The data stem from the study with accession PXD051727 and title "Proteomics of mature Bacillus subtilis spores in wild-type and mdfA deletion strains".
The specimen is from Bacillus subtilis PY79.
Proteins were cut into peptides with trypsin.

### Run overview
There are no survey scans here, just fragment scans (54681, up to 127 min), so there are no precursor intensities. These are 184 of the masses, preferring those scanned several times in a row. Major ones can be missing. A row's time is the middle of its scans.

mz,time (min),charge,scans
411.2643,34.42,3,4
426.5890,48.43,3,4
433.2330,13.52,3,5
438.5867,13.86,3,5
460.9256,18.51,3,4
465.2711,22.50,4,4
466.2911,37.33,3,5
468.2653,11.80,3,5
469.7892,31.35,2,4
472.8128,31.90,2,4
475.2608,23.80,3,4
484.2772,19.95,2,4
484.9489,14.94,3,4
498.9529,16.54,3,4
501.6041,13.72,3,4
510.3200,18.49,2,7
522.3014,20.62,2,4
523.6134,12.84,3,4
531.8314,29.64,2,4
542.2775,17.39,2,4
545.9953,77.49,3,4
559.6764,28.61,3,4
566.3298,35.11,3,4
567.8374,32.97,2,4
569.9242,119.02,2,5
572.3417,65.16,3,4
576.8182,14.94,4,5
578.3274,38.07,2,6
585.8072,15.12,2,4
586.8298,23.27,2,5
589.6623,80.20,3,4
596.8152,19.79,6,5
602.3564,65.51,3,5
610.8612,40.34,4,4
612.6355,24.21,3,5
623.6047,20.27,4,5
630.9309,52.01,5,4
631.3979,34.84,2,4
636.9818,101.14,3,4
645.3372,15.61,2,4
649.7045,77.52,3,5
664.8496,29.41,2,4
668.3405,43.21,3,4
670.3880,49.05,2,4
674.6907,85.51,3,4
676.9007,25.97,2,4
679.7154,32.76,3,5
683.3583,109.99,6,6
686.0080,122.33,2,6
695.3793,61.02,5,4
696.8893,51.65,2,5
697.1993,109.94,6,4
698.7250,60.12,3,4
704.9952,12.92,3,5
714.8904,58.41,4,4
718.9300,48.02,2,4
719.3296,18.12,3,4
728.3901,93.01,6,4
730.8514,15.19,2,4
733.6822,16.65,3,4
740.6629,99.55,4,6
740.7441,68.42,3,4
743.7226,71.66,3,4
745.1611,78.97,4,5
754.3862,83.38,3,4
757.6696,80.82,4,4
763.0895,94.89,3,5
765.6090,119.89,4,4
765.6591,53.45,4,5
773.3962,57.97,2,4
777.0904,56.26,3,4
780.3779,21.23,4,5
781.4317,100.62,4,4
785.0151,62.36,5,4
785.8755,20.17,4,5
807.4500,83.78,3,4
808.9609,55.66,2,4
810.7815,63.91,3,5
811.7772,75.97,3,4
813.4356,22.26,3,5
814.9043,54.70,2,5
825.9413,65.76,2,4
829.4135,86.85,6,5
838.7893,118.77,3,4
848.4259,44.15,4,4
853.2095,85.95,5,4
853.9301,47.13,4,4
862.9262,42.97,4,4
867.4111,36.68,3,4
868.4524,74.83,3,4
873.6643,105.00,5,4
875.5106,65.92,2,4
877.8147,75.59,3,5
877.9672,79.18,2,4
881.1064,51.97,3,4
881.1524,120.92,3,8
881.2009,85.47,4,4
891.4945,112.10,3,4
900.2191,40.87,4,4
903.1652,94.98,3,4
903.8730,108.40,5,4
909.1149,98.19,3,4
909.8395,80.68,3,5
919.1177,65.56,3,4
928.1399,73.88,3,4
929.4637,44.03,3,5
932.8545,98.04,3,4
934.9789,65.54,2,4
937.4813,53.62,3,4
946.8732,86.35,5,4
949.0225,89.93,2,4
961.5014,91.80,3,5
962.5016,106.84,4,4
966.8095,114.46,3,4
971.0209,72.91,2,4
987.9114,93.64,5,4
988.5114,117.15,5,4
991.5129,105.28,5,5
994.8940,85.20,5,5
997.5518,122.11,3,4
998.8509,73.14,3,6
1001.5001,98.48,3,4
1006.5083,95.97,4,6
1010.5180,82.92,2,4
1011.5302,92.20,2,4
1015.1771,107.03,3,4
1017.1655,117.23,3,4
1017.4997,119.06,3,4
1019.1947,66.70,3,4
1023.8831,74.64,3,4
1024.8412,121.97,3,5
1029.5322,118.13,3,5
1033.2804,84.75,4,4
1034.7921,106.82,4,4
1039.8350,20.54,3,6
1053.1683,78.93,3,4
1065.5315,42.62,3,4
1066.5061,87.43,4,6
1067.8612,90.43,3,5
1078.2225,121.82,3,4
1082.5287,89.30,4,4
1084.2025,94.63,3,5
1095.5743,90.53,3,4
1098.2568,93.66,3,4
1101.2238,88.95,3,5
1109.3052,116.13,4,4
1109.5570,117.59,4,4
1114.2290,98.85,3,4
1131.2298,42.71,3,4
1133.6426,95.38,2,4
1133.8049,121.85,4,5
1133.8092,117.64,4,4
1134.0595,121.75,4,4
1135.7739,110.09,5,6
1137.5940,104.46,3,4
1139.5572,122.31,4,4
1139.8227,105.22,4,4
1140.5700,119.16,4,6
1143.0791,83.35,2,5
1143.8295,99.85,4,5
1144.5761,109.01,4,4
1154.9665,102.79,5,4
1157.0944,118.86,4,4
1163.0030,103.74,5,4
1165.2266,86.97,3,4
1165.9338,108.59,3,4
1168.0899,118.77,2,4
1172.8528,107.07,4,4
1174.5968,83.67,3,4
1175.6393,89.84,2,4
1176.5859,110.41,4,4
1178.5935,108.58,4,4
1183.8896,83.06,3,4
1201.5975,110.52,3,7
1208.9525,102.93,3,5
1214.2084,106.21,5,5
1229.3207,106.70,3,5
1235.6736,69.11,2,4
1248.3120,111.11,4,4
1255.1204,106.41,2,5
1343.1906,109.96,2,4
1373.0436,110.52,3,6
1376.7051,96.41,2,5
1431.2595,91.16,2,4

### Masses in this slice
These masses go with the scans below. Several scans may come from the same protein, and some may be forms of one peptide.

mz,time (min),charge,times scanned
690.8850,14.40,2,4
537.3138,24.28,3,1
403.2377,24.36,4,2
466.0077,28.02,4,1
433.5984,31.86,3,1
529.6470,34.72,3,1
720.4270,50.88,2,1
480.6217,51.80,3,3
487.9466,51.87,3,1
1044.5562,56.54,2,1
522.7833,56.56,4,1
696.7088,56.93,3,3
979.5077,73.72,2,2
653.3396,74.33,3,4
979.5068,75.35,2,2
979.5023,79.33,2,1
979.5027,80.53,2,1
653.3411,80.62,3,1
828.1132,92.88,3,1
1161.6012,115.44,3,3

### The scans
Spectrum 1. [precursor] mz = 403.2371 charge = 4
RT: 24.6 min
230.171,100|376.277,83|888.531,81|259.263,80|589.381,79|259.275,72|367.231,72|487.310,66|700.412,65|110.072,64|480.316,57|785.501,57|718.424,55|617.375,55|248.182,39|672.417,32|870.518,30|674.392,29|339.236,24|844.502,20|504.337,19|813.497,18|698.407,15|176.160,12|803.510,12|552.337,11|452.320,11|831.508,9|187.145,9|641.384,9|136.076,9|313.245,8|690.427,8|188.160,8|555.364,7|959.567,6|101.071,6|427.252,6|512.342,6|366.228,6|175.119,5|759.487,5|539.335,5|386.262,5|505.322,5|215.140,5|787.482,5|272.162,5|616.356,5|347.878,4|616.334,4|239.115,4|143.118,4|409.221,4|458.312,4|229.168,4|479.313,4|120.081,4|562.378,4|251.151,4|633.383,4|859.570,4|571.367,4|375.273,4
Call: [TMT6plex]-HLHTLGAM[Oxidation]QK[TMT6plex]
Posterior probability: 99%
Lower-ranked matches: none in contention
Source protein: Spore coat protein SA (cotSA, P46915)
Interpreted peaks:
101.071	immonium Q
110.072	immonium H
187.145	int TL-CO
215.140	int TL
230.171	intact tag
239.115	int HT
251.151	int LH
272.162	int TLG
339.236	a1
367.231	b1
376.277	y1
409.221	int HTLG
452.320	a2
480.316	b2
487.310	y2-NH3
504.337	y2
589.381	a3
617.375	b3
690.427	a4
700.412	b4-H2O
718.424	b4
803.510	a5
813.497	b5-H2O
831.508	b5
870.518	b6-H2O
888.531	b6
959.567	b7

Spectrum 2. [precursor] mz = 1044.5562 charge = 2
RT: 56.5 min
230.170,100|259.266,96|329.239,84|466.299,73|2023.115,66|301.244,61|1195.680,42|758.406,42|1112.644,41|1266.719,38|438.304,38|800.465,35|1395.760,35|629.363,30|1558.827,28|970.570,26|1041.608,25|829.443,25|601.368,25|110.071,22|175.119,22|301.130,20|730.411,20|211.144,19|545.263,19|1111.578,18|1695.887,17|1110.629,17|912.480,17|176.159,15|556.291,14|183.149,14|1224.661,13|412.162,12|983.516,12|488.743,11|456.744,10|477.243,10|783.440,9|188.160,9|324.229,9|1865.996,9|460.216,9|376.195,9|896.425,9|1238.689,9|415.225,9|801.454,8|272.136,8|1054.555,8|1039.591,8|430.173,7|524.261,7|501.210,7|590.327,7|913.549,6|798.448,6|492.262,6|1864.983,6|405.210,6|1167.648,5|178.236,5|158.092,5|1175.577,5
Call: [TMT6plex]-VHYEAM[Oxidation]AAGLPIITSNR
Posterior probability: 99%
Lower-ranked matches: none in contention
Source protein: Spore coat protein SA (cotSA, P46915)
Interpreted peaks:
110.071	immonium H
158.092	y1-NH3
175.119	y1
183.149	int LP-CO
211.144	int LP
230.170	intact tag
272.136	y2-NH3
301.130	int HY
301.244	a1
324.229	int LPI
329.239	b1
376.195	y3
412.162	int HYE-H2O
430.173	int HYE
438.304	a2
460.216	y4-NH3
466.299	b2
477.243	y4
501.210	int HYEA
590.327	y5
601.368	a3
629.363	b3
730.411	a4
758.406	b4
783.440	y7-NH3
800.465	y7
829.443	b5
912.480	b6-CH4SO
913.549	y8
970.570	y9
983.516	b7-CH4SO
1041.608	y10
1054.555	b8-CH4SO
1111.578	b9-CH4SO
1112.644	y11
1175.577	b9
1195.680	y12-CH4SO
1224.661	b10-CH4SO
1266.719	y13-CH4SO
1395.760	y14-CH4SO
1558.827	y15-CH4SO
1695.887	y16-CH4SO

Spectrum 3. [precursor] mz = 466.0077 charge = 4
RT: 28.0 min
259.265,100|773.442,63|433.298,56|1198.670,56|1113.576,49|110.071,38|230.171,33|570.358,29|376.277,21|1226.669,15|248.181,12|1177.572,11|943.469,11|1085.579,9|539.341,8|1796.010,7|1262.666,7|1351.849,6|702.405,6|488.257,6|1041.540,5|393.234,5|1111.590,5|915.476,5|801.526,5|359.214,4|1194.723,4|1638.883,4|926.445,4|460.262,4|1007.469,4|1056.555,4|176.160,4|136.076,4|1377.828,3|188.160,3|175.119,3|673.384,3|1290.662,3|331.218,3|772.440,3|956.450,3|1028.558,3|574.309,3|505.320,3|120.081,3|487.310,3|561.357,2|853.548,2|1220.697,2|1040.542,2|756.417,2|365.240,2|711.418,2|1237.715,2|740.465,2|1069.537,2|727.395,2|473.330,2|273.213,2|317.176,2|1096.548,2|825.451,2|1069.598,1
Call: [TMT6plex]-EEM[Oxidation]RSELGLHGK[TMT6plex] selected as M+1
Posterior probability: 99%
Lower-ranked matches: none in contention
Source protein: Spore coat protein SA (cotSA, P46915)
Interpreted peaks:
110.071	immonium H
230.171	intact tag
331.218	a1
359.214	b1
376.277	y1
433.298	y2
460.262	a2
488.257	b2
570.358	y3
727.395	b4-CH4SO
740.465	y5
853.548	y6
943.469	b6-CH4SO
1007.469	b6
1056.555	b7-CH4SO
1113.576	b8-CH4SO
1177.572	b8
1226.669	b9-CH4SO
1262.666	a9
1290.662	b9

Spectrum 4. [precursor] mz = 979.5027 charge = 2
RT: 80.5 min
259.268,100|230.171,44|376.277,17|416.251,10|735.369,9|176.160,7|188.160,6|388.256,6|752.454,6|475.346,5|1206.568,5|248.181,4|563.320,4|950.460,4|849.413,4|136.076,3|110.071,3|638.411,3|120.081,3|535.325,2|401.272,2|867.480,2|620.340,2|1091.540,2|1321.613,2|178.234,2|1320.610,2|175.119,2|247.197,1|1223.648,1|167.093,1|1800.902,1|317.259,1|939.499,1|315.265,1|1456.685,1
Call: [TMT6plex]-WFGDNELN[Deamidated]NYVK[TMT6plex]
Posterior probability: 99%
Lower-ranked matches: none in contention
Source protein: Spore coat protein SA (cotSA, P46915)
Interpreted peaks:
120.081	immonium F
136.076	immonium Y
230.171	intact tag
376.277	y1
388.256	a1
416.251	b1
475.346	y2
535.325	a2
563.320	b2
620.340	b3
638.411	y3
735.369	b4
752.454	y4
849.413	b5
867.480	y5
1091.540	b7
1206.568	b8
1223.648	y8
1320.610	b9
1321.613	b9 13C

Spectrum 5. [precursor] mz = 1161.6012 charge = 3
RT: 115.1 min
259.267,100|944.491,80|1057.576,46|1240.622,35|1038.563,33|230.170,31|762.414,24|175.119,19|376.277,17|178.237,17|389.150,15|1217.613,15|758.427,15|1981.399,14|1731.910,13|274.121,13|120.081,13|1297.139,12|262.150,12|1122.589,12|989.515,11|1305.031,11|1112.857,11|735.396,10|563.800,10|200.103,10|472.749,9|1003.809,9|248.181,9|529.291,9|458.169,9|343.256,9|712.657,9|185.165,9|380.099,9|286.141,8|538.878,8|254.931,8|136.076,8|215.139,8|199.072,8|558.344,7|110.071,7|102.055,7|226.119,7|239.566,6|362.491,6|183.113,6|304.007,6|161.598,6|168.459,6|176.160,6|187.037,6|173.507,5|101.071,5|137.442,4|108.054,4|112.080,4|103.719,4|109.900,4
Call: [TMT6plex]-ISQAEGEIC[Carbamidomethyl]IDSVAQIVTVSDYIGQTITSR
Posterior probability: 90%
Lower-ranked matches: none in contention
Source protein: Spore coat protein SA (cotSA, P46915)
Interpreted peaks:
101.071	immonium Q
102.055	immonium E
136.076	immonium Y
175.119	y1
230.170	intact tag
262.150	y2
343.256	b1
389.150	int C[Carbamidomethyl]ID
558.344	b3
758.427	b5
762.414	y7
944.491	b7
1038.563	y9
1057.576	b8
1217.613	b9
1240.622	y11

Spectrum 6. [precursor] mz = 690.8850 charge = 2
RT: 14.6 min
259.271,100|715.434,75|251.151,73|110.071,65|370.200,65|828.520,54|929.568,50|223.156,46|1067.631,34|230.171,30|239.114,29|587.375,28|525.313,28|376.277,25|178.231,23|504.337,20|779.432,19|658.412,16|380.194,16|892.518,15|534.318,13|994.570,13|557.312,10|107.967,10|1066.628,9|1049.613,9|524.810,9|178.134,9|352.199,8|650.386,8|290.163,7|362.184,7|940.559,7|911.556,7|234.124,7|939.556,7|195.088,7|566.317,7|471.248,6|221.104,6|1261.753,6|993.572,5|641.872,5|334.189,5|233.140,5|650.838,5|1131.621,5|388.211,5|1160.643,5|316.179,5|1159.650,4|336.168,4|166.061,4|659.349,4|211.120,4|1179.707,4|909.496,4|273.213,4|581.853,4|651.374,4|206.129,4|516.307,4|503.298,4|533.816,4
Compared with scan 1, the neutral mass is about 229.16 Da lighter. Recurring here: that scan's y1 and y2. Moved by the same mass: scan 1's b2 to 251.151, b3 to 388.211.
Call: HLHTLGAM[Oxidation]QK[TMT6plex]
Posterior probability: 99%
Lower-ranked matches: none in contention
Source protein: Spore coat protein SA (cotSA, P46915)
Interpreted peaks:
110.071	immonium H
223.156	a2
230.171	intact tag
233.140	b2-H2O
251.151	b2
334.189	int LHT-H2O
352.199	int LHT
370.200	b3-H2O
376.277	y1
388.211	b3
471.248	b4-H2O
504.337	y2
587.375	y3-CH4SO
651.374	y3
658.412	y4-CH4SO
715.434	y5-CH4SO
779.432	y5
828.520	y6-CH4SO
892.518	y6
929.568	y7-CH4SO
993.572	y7
1066.628	y8-CH4SO
1179.707	y9-CH4SO

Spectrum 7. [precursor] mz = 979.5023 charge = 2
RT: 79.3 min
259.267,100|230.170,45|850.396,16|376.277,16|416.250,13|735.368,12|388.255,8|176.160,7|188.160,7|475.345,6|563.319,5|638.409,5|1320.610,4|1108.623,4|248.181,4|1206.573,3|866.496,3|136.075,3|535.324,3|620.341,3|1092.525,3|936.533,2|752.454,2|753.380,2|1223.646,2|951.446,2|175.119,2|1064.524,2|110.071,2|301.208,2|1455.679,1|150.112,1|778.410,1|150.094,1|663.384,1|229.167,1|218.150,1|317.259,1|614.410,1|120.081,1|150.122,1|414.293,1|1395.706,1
The same precursor as scan 4. A modification may sit on another residue here, which would move the fragments between the two sites. Recurring here: scan 4's b4, b8, b9, y1, y2, y3, y4 and y8.
Call: [TMT6plex]-WFGDN[Deamidated]ELNNYVK[TMT6plex]
Posterior probability: 99%
Lower-ranked matches: none in contention
Source protein: Spore coat protein SA (cotSA, P46915)
Interpreted peaks:
120.081	immonium F
136.075	immonium Y
230.170	intact tag
376.277	y1
388.255	a1
416.250	b1
475.345	y2
535.324	a2
563.319	b2
620.341	b3
638.409	y3
735.368	b4
752.454	y4
850.396	b5
866.496	y5
1064.524	a7
1092.525	b7
1108.623	y7
1206.573	b8
1223.646	y8
1320.610	b9
1395.706	y10

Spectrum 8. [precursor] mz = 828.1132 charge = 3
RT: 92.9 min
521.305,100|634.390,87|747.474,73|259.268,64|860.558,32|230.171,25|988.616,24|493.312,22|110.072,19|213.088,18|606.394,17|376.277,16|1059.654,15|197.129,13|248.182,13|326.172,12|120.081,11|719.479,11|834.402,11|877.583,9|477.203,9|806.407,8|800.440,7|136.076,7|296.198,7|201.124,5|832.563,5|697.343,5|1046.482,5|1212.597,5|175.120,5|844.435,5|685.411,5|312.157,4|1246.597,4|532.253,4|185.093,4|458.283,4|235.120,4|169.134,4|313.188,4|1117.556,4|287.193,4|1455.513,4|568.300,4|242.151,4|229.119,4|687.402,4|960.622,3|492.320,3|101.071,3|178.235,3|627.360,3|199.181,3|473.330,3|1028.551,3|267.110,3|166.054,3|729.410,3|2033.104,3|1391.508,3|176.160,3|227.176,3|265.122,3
Call: [TMT6plex]-GPHILLQALPDIIEEHPDVM[Oxidation]
Posterior probability: 99%
Lower-ranked matches: none in contention
Source protein: Spore coat protein SA (cotSA, P46915)
Interpreted peaks:
101.071	immonium Q
110.072	immonium H
166.054	y1
185.093	int PD-CO
199.181	int IL-CO
201.124	y2-CH4SO
213.088	int PD
227.176	int IL
229.119	int DI
230.171	intact tag
235.120	int PH
242.151	int LQ
265.122	y2
267.110	int EH
287.193	b1
312.157	int PDV
313.188	int LQA
326.172	int LPD
477.203	y4
493.312	a3
521.305	b3
568.300	int PDIIE
606.394	a4
634.390	b4
697.343	int PDIIEE
719.479	a5
747.474	b5
832.563	a6
860.558	b6
960.622	a7
988.616	b7
1059.654	b8
1246.597	y11-CH4SO

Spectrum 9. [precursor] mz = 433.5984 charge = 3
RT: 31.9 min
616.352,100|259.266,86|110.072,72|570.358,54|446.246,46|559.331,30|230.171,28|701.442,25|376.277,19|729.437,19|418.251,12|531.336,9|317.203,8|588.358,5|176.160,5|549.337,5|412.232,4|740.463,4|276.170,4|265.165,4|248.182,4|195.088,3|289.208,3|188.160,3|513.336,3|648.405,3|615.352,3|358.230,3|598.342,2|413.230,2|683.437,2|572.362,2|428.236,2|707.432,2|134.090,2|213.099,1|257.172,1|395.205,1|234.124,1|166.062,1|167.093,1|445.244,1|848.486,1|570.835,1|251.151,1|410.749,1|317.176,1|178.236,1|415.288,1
Call: [TMT6plex]-SELGLHGK[TMT6plex]
Posterior probability: 99%
Lower-ranked matches: none in contention
Source protein: Spore coat protein SA (cotSA, P46915)
Interpreted peaks:
110.072	immonium H
167.093	int HG-CO
195.088	int HG
230.171	intact tag
251.151	int LH
289.208	a1
317.203	b1
376.277	y1
415.288	y2-H2O
418.251	a2
428.236	b2-H2O
446.246	b2
531.336	a3
559.331	b3
570.358	y3
588.358	a4
598.342	b4-H2O
616.352	b4
683.437	y4
701.442	a5
729.437	b5
740.463	y5
848.486	b6-H2O

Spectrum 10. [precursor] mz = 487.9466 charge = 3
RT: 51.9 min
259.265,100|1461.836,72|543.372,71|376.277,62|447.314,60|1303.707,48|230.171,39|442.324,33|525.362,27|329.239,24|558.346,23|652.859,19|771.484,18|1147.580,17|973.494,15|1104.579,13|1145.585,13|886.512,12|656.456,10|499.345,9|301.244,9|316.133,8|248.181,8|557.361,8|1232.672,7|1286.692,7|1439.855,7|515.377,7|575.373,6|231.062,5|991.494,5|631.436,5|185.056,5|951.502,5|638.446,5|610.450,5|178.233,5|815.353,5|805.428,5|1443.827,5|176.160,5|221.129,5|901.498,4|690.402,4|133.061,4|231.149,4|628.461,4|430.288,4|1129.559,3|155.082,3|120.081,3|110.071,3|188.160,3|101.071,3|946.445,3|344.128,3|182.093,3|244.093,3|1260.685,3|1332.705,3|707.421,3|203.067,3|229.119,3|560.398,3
Call: not identified

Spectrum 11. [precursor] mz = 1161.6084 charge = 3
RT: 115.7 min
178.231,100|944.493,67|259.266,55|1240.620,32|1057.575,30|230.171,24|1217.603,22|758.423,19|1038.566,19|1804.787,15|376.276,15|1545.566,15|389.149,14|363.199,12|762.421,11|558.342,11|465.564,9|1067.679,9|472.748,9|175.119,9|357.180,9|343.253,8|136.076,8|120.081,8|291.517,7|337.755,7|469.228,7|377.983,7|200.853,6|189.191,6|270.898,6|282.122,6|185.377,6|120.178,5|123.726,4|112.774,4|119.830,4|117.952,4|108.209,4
The same precursor as scan 5. Shared peaks include that scan's b5, b7, b8, b9, y1, y7, y9 and y11.
Call: [TMT6plex]-ISQAEGEIC[Carbamidomethyl]IDSVAQIVTVSDYIGQTITSR
Posterior probability: 90%
Lower-ranked matches: none in contention
Source protein: Spore coat protein SA (cotSA, P46915)
Interpreted peaks:
136.076	immonium Y
175.119	y1
230.171	intact tag
343.253	b1
363.199	y3
389.149	int C[Carbamidomethyl]ID
558.342	b3
758.423	b5
762.421	y7
944.493	b7
1038.566	y9
1057.575	b8
1217.603	b9
1240.620	y11

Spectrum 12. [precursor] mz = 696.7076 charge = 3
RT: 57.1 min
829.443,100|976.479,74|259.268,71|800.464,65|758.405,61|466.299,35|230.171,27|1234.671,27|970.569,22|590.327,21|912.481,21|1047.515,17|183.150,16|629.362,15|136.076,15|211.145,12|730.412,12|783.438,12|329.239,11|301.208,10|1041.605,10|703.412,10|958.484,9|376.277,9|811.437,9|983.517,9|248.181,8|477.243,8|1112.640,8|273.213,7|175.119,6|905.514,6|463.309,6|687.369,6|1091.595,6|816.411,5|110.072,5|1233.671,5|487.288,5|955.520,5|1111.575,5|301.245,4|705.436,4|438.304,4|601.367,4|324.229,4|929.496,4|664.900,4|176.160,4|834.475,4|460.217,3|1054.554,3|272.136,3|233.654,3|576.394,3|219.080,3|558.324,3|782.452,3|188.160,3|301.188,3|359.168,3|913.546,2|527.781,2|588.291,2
The same neutral mass as scan 2, at another charge. Recurring here: scan 2's y1, y4, y5, y7, y8, y9, y10 and y11.
Call: [TMT6plex]-VHYEAM[Oxidation]AAGLPIITSNR
Posterior probability: 99%
Lower-ranked matches: none in contention
Source protein: Spore coat protein SA (cotSA, P46915)
Interpreted peaks:
110.072	immonium H
136.076	immonium Y
175.119	y1
183.150	int LP-CO
211.145	int LP
219.080	int AM[Oxidation]
230.171	intact tag
233.654	b2²⁺
272.136	y2-NH3
301.245	a1
324.229	int LPI
329.239	b1
359.168	y3-NH3
438.304	a2
460.217	y4-NH3
466.299	b2
477.243	y4
588.291	b9²⁺
590.327	y5
601.367	a3
629.362	b3
703.412	y6
730.412	a4
758.405	b4
782.452	y7-H2O
783.438	y7-NH3
800.464	y7
811.437	b5-H2O
829.443	b5
912.481	b6-CH4SO
913.546	y8
970.569	y9
976.479	b6
983.517	b7-CH4SO
1041.605	y10
1047.515	b7
1054.554	b8-CH4SO
1111.575	b9-CH4SO
1112.640	y11

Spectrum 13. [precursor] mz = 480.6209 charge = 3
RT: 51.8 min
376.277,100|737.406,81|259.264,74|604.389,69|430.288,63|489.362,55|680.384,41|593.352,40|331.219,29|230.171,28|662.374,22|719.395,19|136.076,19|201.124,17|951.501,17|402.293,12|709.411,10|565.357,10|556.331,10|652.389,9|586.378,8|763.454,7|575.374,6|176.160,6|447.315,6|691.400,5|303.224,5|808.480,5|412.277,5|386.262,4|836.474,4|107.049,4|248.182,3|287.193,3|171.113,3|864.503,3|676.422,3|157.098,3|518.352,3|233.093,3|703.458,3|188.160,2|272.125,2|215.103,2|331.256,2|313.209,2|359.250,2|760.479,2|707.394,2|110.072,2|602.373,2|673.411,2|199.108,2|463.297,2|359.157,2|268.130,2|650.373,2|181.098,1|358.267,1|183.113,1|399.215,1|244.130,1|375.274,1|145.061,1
Call: [TMT6plex]-TVYSGVDLK[TMT6plex]
Posterior probability: 99%
Lower-ranked matches: none in contention
Source protein: Spore coat protein SA (cotSA, P46915)
Interpreted peaks:
136.076	immonium Y
145.061	int SG
157.098	int GV
215.103	int VD
230.171	intact tag
244.130	int SGV
272.125	int GVD
303.224	a1
331.219	b1
358.267	y1-H2O
359.157	int SGVD
359.250	y1-NH3
376.277	y1
402.293	a2
412.277	b2-H2O
430.288	b2
489.362	y2
565.357	a3
586.378	y3-H2O
593.352	b3
604.389	y3
652.389	a4
662.374	b4-H2O
680.384	b4
703.458	y4
709.411	a5
719.395	b5-H2O
737.406	b5
760.479	y5
808.480	a6
836.474	b6
951.501	b7

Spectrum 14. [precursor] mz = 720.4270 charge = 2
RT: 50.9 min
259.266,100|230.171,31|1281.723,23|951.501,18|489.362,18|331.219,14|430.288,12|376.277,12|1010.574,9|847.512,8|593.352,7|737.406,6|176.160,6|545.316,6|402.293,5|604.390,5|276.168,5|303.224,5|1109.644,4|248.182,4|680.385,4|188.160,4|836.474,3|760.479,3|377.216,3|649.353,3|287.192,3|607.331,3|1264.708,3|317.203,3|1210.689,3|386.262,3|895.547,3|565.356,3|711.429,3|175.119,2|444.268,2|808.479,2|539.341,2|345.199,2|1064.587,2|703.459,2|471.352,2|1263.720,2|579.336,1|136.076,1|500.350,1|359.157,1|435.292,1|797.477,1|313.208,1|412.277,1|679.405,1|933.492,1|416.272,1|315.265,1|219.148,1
Same neutral mass as scan 13, at another charge. Shared peaks include scan 13's b5, b6, b7, y1, y2, y3, y4 and y5.
Call: [TMT6plex]-TVYSGVDLK[TMT6plex]
Posterior probability: 99%
Lower-ranked matches: none in contention
Source protein: Spore coat protein SA (cotSA, P46915)
Interpreted peaks:
136.076	immonium Y
230.171	intact tag
303.224	a1
331.219	b1
359.157	int SGVD
376.277	y1
402.293	a2
412.277	b2-H2O
430.288	b2
471.352	y2-H2O
489.362	y2
565.356	a3
593.352	b3
604.390	y3
680.385	b4
703.459	y4
711.429	p-H2O²⁺
737.406	b5
760.479	y5
808.479	a6
836.474	b6
847.512	y6
933.492	b7-H2O
951.501	b7
1010.574	y7
1064.587	b8
1109.644	y8

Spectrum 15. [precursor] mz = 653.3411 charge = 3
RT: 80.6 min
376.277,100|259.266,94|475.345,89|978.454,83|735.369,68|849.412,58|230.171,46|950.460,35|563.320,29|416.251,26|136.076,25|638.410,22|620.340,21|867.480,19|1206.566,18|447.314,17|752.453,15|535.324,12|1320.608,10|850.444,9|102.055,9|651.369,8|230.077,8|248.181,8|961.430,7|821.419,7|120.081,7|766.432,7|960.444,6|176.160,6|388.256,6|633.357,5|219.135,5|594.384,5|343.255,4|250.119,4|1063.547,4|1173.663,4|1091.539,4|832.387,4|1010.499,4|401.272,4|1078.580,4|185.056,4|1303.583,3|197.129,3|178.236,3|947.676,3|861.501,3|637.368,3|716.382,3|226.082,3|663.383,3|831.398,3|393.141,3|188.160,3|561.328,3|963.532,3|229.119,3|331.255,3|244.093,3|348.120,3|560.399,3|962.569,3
Same neutral mass as scan 4, at another charge and at about the same time. The peaks in common include scan 4's b7, b8, b9, y1, y2, y3, y4 and y5.
Call: [TMT6plex]-WFGDNELN[Deamidated]NYVK[TMT6plex]
Posterior probability: 99%
Lower-ranked matches: none in contention
Source protein: Spore coat protein SA (cotSA, P46915)
Interpreted peaks:
102.055	immonium E
120.081	immonium F
136.076	immonium Y
226.082	int NE-H2O
229.119	int LN[Deamidated]
230.077	int DN
230.171	intact tag
244.093	int NE
376.277	y1
388.256	a1
393.141	int N[Deamidated]NY
416.251	b1
475.345	y2
535.324	a2
563.320	b2
620.340	b3
638.410	y3
735.369	b4
752.453	y4
821.419	a5
831.398	b5-H2O
832.387	b5-NH3
849.412	b5
867.480	y5
950.460	a6
960.444	b6-H2O
961.430	b6-NH3
963.532	y6-NH3
978.454	b6
1063.547	a7
1091.539	b7
1206.566	b8
1303.583	b9-NH3
1320.608	b9

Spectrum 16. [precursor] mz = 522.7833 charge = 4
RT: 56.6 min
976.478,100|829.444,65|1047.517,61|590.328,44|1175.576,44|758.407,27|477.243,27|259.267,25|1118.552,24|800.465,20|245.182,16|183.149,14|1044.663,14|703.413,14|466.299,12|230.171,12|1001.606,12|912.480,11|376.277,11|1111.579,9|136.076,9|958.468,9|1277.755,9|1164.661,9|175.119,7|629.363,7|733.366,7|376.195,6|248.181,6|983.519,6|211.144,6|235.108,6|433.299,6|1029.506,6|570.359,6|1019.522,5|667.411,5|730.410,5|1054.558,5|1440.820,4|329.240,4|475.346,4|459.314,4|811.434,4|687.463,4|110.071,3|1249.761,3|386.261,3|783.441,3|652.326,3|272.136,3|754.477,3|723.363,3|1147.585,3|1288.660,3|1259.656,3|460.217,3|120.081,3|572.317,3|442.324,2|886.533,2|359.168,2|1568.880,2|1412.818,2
The same neutral mass as scan 12, at another charge. Shared peaks include scan 12's b5, b6, b7, y1, y4, y5, y6 and y7.
Call: [TMT6plex]-VHYEAM[Oxidation]AAGLPIITSNR
Posterior probability: 99%
Lower-ranked matches: none in contention
Source protein: Spore coat protein SA (cotSA, P46915)
Interpreted peaks:
110.071	immonium H
136.076	immonium Y
175.119	y1
183.149	int LP-CO
211.144	int LP
230.171	intact tag
272.136	y2-NH3
329.240	b1
359.168	y3-NH3
376.195	y3
460.217	y4-NH3
466.299	b2
477.243	y4
572.317	y5-H2O
590.328	y5
629.363	b3
703.413	y6
730.410	a4
758.407	b4
783.441	y7-NH3
800.465	y7
811.434	b5-H2O
829.444	b5
912.480	b6-CH4SO
958.468	b6-H2O
976.478	b6
983.519	b7-CH4SO
1019.522	a7
1029.506	b7-H2O
1047.517	b7
1054.558	b8-CH4SO
1111.579	b9-CH4SO
1118.552	b8
1147.585	a9
1175.576	b9
1288.660	b10

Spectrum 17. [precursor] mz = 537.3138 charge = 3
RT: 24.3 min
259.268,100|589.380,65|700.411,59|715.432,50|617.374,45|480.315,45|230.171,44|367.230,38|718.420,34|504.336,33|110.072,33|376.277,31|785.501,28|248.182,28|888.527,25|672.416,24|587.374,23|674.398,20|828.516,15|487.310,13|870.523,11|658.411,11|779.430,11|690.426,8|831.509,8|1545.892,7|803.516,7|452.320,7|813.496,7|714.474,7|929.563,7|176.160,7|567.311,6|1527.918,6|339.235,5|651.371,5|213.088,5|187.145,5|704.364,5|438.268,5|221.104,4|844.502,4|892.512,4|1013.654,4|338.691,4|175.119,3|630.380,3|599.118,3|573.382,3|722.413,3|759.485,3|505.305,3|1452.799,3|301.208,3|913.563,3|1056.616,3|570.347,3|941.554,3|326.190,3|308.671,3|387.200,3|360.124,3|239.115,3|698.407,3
Same neutral mass as scan 1, at another charge and at about the same time. The peaks in common include scan 1's b1, b2, b3, b4, b5, b6, y1 and y2.
Call: [TMT6plex]-HLHTLGAM[Oxidation]QK[TMT6plex]
Posterior probability: 99%
Lower-ranked matches: none in contention
Source protein: Spore coat protein SA (cotSA, P46915)
Interpreted peaks:
110.072	immonium H
221.104	int HT-H2O
230.171	intact tag
239.115	int HT
326.190	y3²⁺
339.235	a1
367.230	b1
376.277	y1
452.320	a2
480.315	b2
487.310	y2-NH3
504.336	y2
587.374	y3-CH4SO
589.380	a3
617.374	b3
651.371	y3
658.411	y4-CH4SO
690.426	a4
700.411	b4-H2O
715.432	y5-CH4SO
718.420	b4
722.413	y4
779.430	y5
803.516	a5
813.496	b5-H2O
828.516	y6-CH4SO
831.509	b5
870.523	b6-H2O
888.527	b6
892.512	y6
929.563	y7-CH4SO
941.554	b7-H2O

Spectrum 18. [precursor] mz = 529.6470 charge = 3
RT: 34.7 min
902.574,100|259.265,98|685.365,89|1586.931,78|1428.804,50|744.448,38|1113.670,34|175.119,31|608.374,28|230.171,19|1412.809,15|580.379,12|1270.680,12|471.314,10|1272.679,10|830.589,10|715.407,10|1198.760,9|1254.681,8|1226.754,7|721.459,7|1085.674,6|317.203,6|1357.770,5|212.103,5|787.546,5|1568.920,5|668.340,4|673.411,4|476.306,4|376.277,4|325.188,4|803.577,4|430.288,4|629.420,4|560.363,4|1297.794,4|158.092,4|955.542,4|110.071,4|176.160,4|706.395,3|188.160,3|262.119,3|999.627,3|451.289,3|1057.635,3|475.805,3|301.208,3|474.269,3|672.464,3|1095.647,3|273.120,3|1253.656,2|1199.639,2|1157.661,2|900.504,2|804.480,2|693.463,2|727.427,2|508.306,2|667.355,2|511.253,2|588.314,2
Call: [TMT6plex]-SIK[TMT6plex]DPNLADR
Posterior probability: 99%
Lower-ranked matches: none in contention
Source protein: Spore coat protein SA (cotSA, P46915)
Interpreted peaks:
158.092	y1-NH3
175.119	y1
230.171	intact tag
273.120	y2-NH3
317.203	b1
325.188	int PNL
430.288	b2
474.269	y4
511.253	int PNLAD
588.314	y5
667.355	y6-H2O
668.340	y6-NH3
685.365	y6
787.546	b3
902.574	b4
999.627	b5
1085.674	a6
1113.670	b6
1157.661	y8
1198.760	a7
1226.754	b7
1297.794	b8
1412.809	b9
1586.931	p

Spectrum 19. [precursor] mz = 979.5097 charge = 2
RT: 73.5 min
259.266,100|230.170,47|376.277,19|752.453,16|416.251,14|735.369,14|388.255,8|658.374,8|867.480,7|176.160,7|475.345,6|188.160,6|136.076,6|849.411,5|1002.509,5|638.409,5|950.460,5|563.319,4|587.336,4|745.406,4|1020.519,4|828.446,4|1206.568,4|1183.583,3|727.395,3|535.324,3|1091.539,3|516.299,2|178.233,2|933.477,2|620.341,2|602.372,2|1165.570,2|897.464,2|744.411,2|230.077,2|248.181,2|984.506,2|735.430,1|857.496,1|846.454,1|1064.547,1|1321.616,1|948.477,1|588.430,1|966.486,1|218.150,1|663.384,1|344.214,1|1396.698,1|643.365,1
The same neutral mass as scan 15, at another charge, but 7 min earlier. Recurring here: scan 15's b5, b7, b8, y1, y2, y3, y4 and y5.
Call: [TMT6plex]-WFGDNELN[Deamidated]NYVK[TMT6plex]
Posterior probability: 99%
Lower-ranked matches: none in contention
Source protein: Spore coat protein SA (cotSA, P46915)
Interpreted peaks:
136.076	immonium Y
230.170	intact tag
376.277	y1
388.255	a1
416.251	b1
475.345	y2
535.324	a2
563.319	b2
620.341	b3
638.409	y3
735.369	b4
735.430	y4-NH3
752.453	y4
849.411	b5
867.480	y5
1091.539	b7
1206.568	b8

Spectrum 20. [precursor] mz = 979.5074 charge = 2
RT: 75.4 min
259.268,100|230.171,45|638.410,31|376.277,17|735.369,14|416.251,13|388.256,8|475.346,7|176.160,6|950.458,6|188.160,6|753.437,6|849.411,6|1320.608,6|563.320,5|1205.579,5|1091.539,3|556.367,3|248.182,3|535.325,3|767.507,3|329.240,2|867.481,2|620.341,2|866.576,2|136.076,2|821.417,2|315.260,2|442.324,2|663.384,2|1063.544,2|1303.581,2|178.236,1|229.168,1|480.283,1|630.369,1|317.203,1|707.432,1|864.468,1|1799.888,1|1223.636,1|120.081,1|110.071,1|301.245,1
Same neutral mass as scan 15, in a different charge state, but 5 min earlier. A modification may sit on another residue here, which would move the fragments between the two sites. Shared peaks include scan 15's b4, b5, b7, b9, y1, y2, y3 and y5.
Call: [TMT6plex]-WFGDNELNN[Deamidated]YVK[TMT6plex]
Posterior probability: 99%
Lower-ranked matches: none in contention
Source protein: Spore coat protein SA (cotSA, P46915)
Interpreted peaks:
120.081	immonium F
136.076	immonium Y
230.171	intact tag
376.277	y1
388.256	a1
416.251	b1
475.346	y2
535.325	a2
563.320	b2
620.341	b3
638.410	y3
735.369	b4
753.437	y4
821.417	a5
849.411	b5
867.481	y5
1063.544	a7
1091.539	b7
1205.579	b8
1303.581	b9-NH3
1320.608	b9

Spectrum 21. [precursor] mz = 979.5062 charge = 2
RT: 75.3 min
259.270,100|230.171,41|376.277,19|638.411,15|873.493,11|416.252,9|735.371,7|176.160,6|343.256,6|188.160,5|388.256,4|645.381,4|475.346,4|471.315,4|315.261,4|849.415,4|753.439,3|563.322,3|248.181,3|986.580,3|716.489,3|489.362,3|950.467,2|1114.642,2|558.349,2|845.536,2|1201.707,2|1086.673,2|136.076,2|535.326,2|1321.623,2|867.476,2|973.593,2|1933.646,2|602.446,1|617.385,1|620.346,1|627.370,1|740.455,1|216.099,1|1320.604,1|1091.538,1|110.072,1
The same precursor as scan 20 and at about the same time. Shared peaks include that scan's b5, b7, b9, y1, y2, y3, y4 and y5.
Call: [TMT6plex]-WFGDNELNN[Deamidated]YVK[TMT6plex]
Posterior probability: 99%
Lower-ranked matches: none in contention
Source protein: Spore coat protein SA (cotSA, P46915)
Interpreted peaks:
136.076	immonium Y
230.171	intact tag
376.277	y1
388.256	a1
416.252	b1
475.346	y2
535.326	a2
563.322	b2
620.346	b3
638.411	y3
735.371	b4
753.439	y4
849.415	b5
867.476	y5
1091.538	b7
1320.604	b9

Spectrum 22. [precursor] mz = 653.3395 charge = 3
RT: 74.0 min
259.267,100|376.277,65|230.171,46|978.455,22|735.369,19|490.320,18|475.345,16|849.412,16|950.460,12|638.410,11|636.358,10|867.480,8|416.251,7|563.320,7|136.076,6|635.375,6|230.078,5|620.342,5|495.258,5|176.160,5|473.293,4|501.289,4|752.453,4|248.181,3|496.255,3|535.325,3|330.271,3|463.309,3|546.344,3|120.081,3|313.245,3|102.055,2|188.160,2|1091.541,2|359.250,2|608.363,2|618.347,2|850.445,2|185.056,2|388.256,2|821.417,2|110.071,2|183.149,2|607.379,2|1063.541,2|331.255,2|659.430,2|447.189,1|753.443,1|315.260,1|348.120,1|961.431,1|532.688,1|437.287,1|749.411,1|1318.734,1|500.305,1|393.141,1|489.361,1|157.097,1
The same neutral mass as scan 21, in a different charge state. A modification may sit on another residue here, which would move the fragments between the two sites. The peaks in common include scan 21's b3, b4, b5, b7, y1, y2, y3 and y5.
Call: [TMT6plex]-WFGDNELN[Deamidated]NYVK[TMT6plex]
Posterior probability: 60%
Lower-ranked matches: [TMT6plex]-WFGDNELNN[Deamidated]YVK[TMT6plex] (40%)
Source protein: Spore coat protein SA (cotSA, P46915)
Interpreted peaks, assuming the first:
102.055	immonium E
120.081	immonium F
136.076	immonium Y
230.078	int DN
230.171	intact tag
359.250	y1-NH3
376.277	y1
388.256	a1
393.141	int N[Deamidated]NY
416.251	b1
475.345	y2
535.325	a2
563.320	b2
620.342	b3
638.410	y3
735.369	b4
752.453	y4
821.417	a5
849.412	b5
867.480	y5
950.460	a6
961.431	b6-NH3
978.455	b6
1063.541	a7
1091.541	b7

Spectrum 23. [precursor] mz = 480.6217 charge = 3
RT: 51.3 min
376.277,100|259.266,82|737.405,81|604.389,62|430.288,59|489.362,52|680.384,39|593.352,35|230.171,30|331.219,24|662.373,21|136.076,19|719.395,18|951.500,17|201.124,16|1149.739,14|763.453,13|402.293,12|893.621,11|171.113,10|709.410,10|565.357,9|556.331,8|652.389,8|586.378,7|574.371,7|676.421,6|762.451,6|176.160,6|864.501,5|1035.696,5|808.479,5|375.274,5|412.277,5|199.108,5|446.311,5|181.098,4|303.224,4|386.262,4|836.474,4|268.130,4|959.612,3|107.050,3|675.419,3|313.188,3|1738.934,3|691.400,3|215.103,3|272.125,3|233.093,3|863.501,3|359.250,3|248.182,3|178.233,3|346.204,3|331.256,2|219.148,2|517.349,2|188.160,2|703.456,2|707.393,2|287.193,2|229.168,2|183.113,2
Same precursor as scan 13. Recurring here: that scan's b4, b5, b6, b7, y1, y2, y3 and y4.
Call: [TMT6plex]-TVYSGVDLK[TMT6plex]
Posterior probability: 99%
Lower-ranked matches: none in contention
Source protein: Spore coat protein SA (cotSA, P46915)
Interpreted peaks:
136.076	immonium Y
215.103	int VD
230.171	intact tag
272.125	int GVD
303.224	a1
331.219	b1
359.250	y1-NH3
376.277	y1
402.293	a2
412.277	b2-H2O
430.288	b2
489.362	y2
565.357	a3
586.378	y3-H2O
593.352	b3
604.389	y3
652.389	a4
662.373	b4-H2O
680.384	b4
703.456	y4
709.410	a5
719.395	b5-H2O
737.405	b5
808.479	a6
836.474	b6
951.500	b7

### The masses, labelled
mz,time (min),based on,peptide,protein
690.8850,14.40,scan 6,HLHTLGAM[Oxidation]QK[TMT6plex],cotSA
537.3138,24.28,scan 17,[TMT6plex]-HLHTLGAM[Oxidation]QK[TMT6plex],cotSA
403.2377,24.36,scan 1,[TMT6plex]-HLHTLGAM[Oxidation]QK[TMT6plex],cotSA
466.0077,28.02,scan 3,[TMT6plex]-EEM[Oxidation]RSELGLHGK[TMT6plex] selected as M+1,cotSA
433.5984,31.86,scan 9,[TMT6plex]-SELGLHGK[TMT6plex],cotSA
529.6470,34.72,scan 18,[TMT6plex]-SIK[TMT6plex]DPNLADR,cotSA
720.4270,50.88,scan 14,[TMT6plex]-TVYSGVDLK[TMT6plex],cotSA
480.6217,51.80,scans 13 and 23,[TMT6plex]-TVYSGVDLK[TMT6plex],cotSA
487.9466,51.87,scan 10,unassigned,-
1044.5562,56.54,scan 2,[TMT6plex]-VHYEAM[Oxidation]AAGLPIITSNR,cotSA
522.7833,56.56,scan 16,[TMT6plex]-VHYEAM[Oxidation]AAGLPIITSNR,cotSA
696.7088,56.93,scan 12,[TMT6plex]-VHYEAM[Oxidation]AAGLPIITSNR,cotSA
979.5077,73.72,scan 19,[TMT6plex]-WFGDNELN[Deamidated]NYVK[TMT6plex],cotSA
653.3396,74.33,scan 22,[TMT6plex]-WFGDNELN[Deamidated]NYVK[TMT6plex] (site uncertain),cotSA
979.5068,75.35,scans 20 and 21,[TMT6plex]-WFGDNELNN[Deamidated]YVK[TMT6plex],cotSA
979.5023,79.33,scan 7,[TMT6plex]-WFGDN[Deamidated]ELNNYVK[TMT6plex],cotSA
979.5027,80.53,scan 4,[TMT6plex]-WFGDNELN[Deamidated]NYVK[TMT6plex],cotSA
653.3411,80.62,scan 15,[TMT6plex]-WFGDNELN[Deamidated]NYVK[TMT6plex],cotSA
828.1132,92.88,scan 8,[TMT6plex]-GPHILLQALPDIIEEHPDVM[Oxidation],cotSA
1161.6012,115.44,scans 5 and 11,[TMT6plex]-ISQAEGEIC[Carbamidomethyl]IDSVAQIVTVSDYIGQTITSR,cotSA

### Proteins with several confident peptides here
- Scans 1, 2, 3, 4, 5, 6, 7, 8, 9, 11, 12, 13, 14, 15, 16, 17, 18, 19, 20, 21, 22 and 23: 9 peptides of Spore coat protein SA (cotSA, P46915). These scans cover residues 42-51, 118-147, 157-165, 180-191, 205-224, 232-253 and 290-306 of its 377 residues.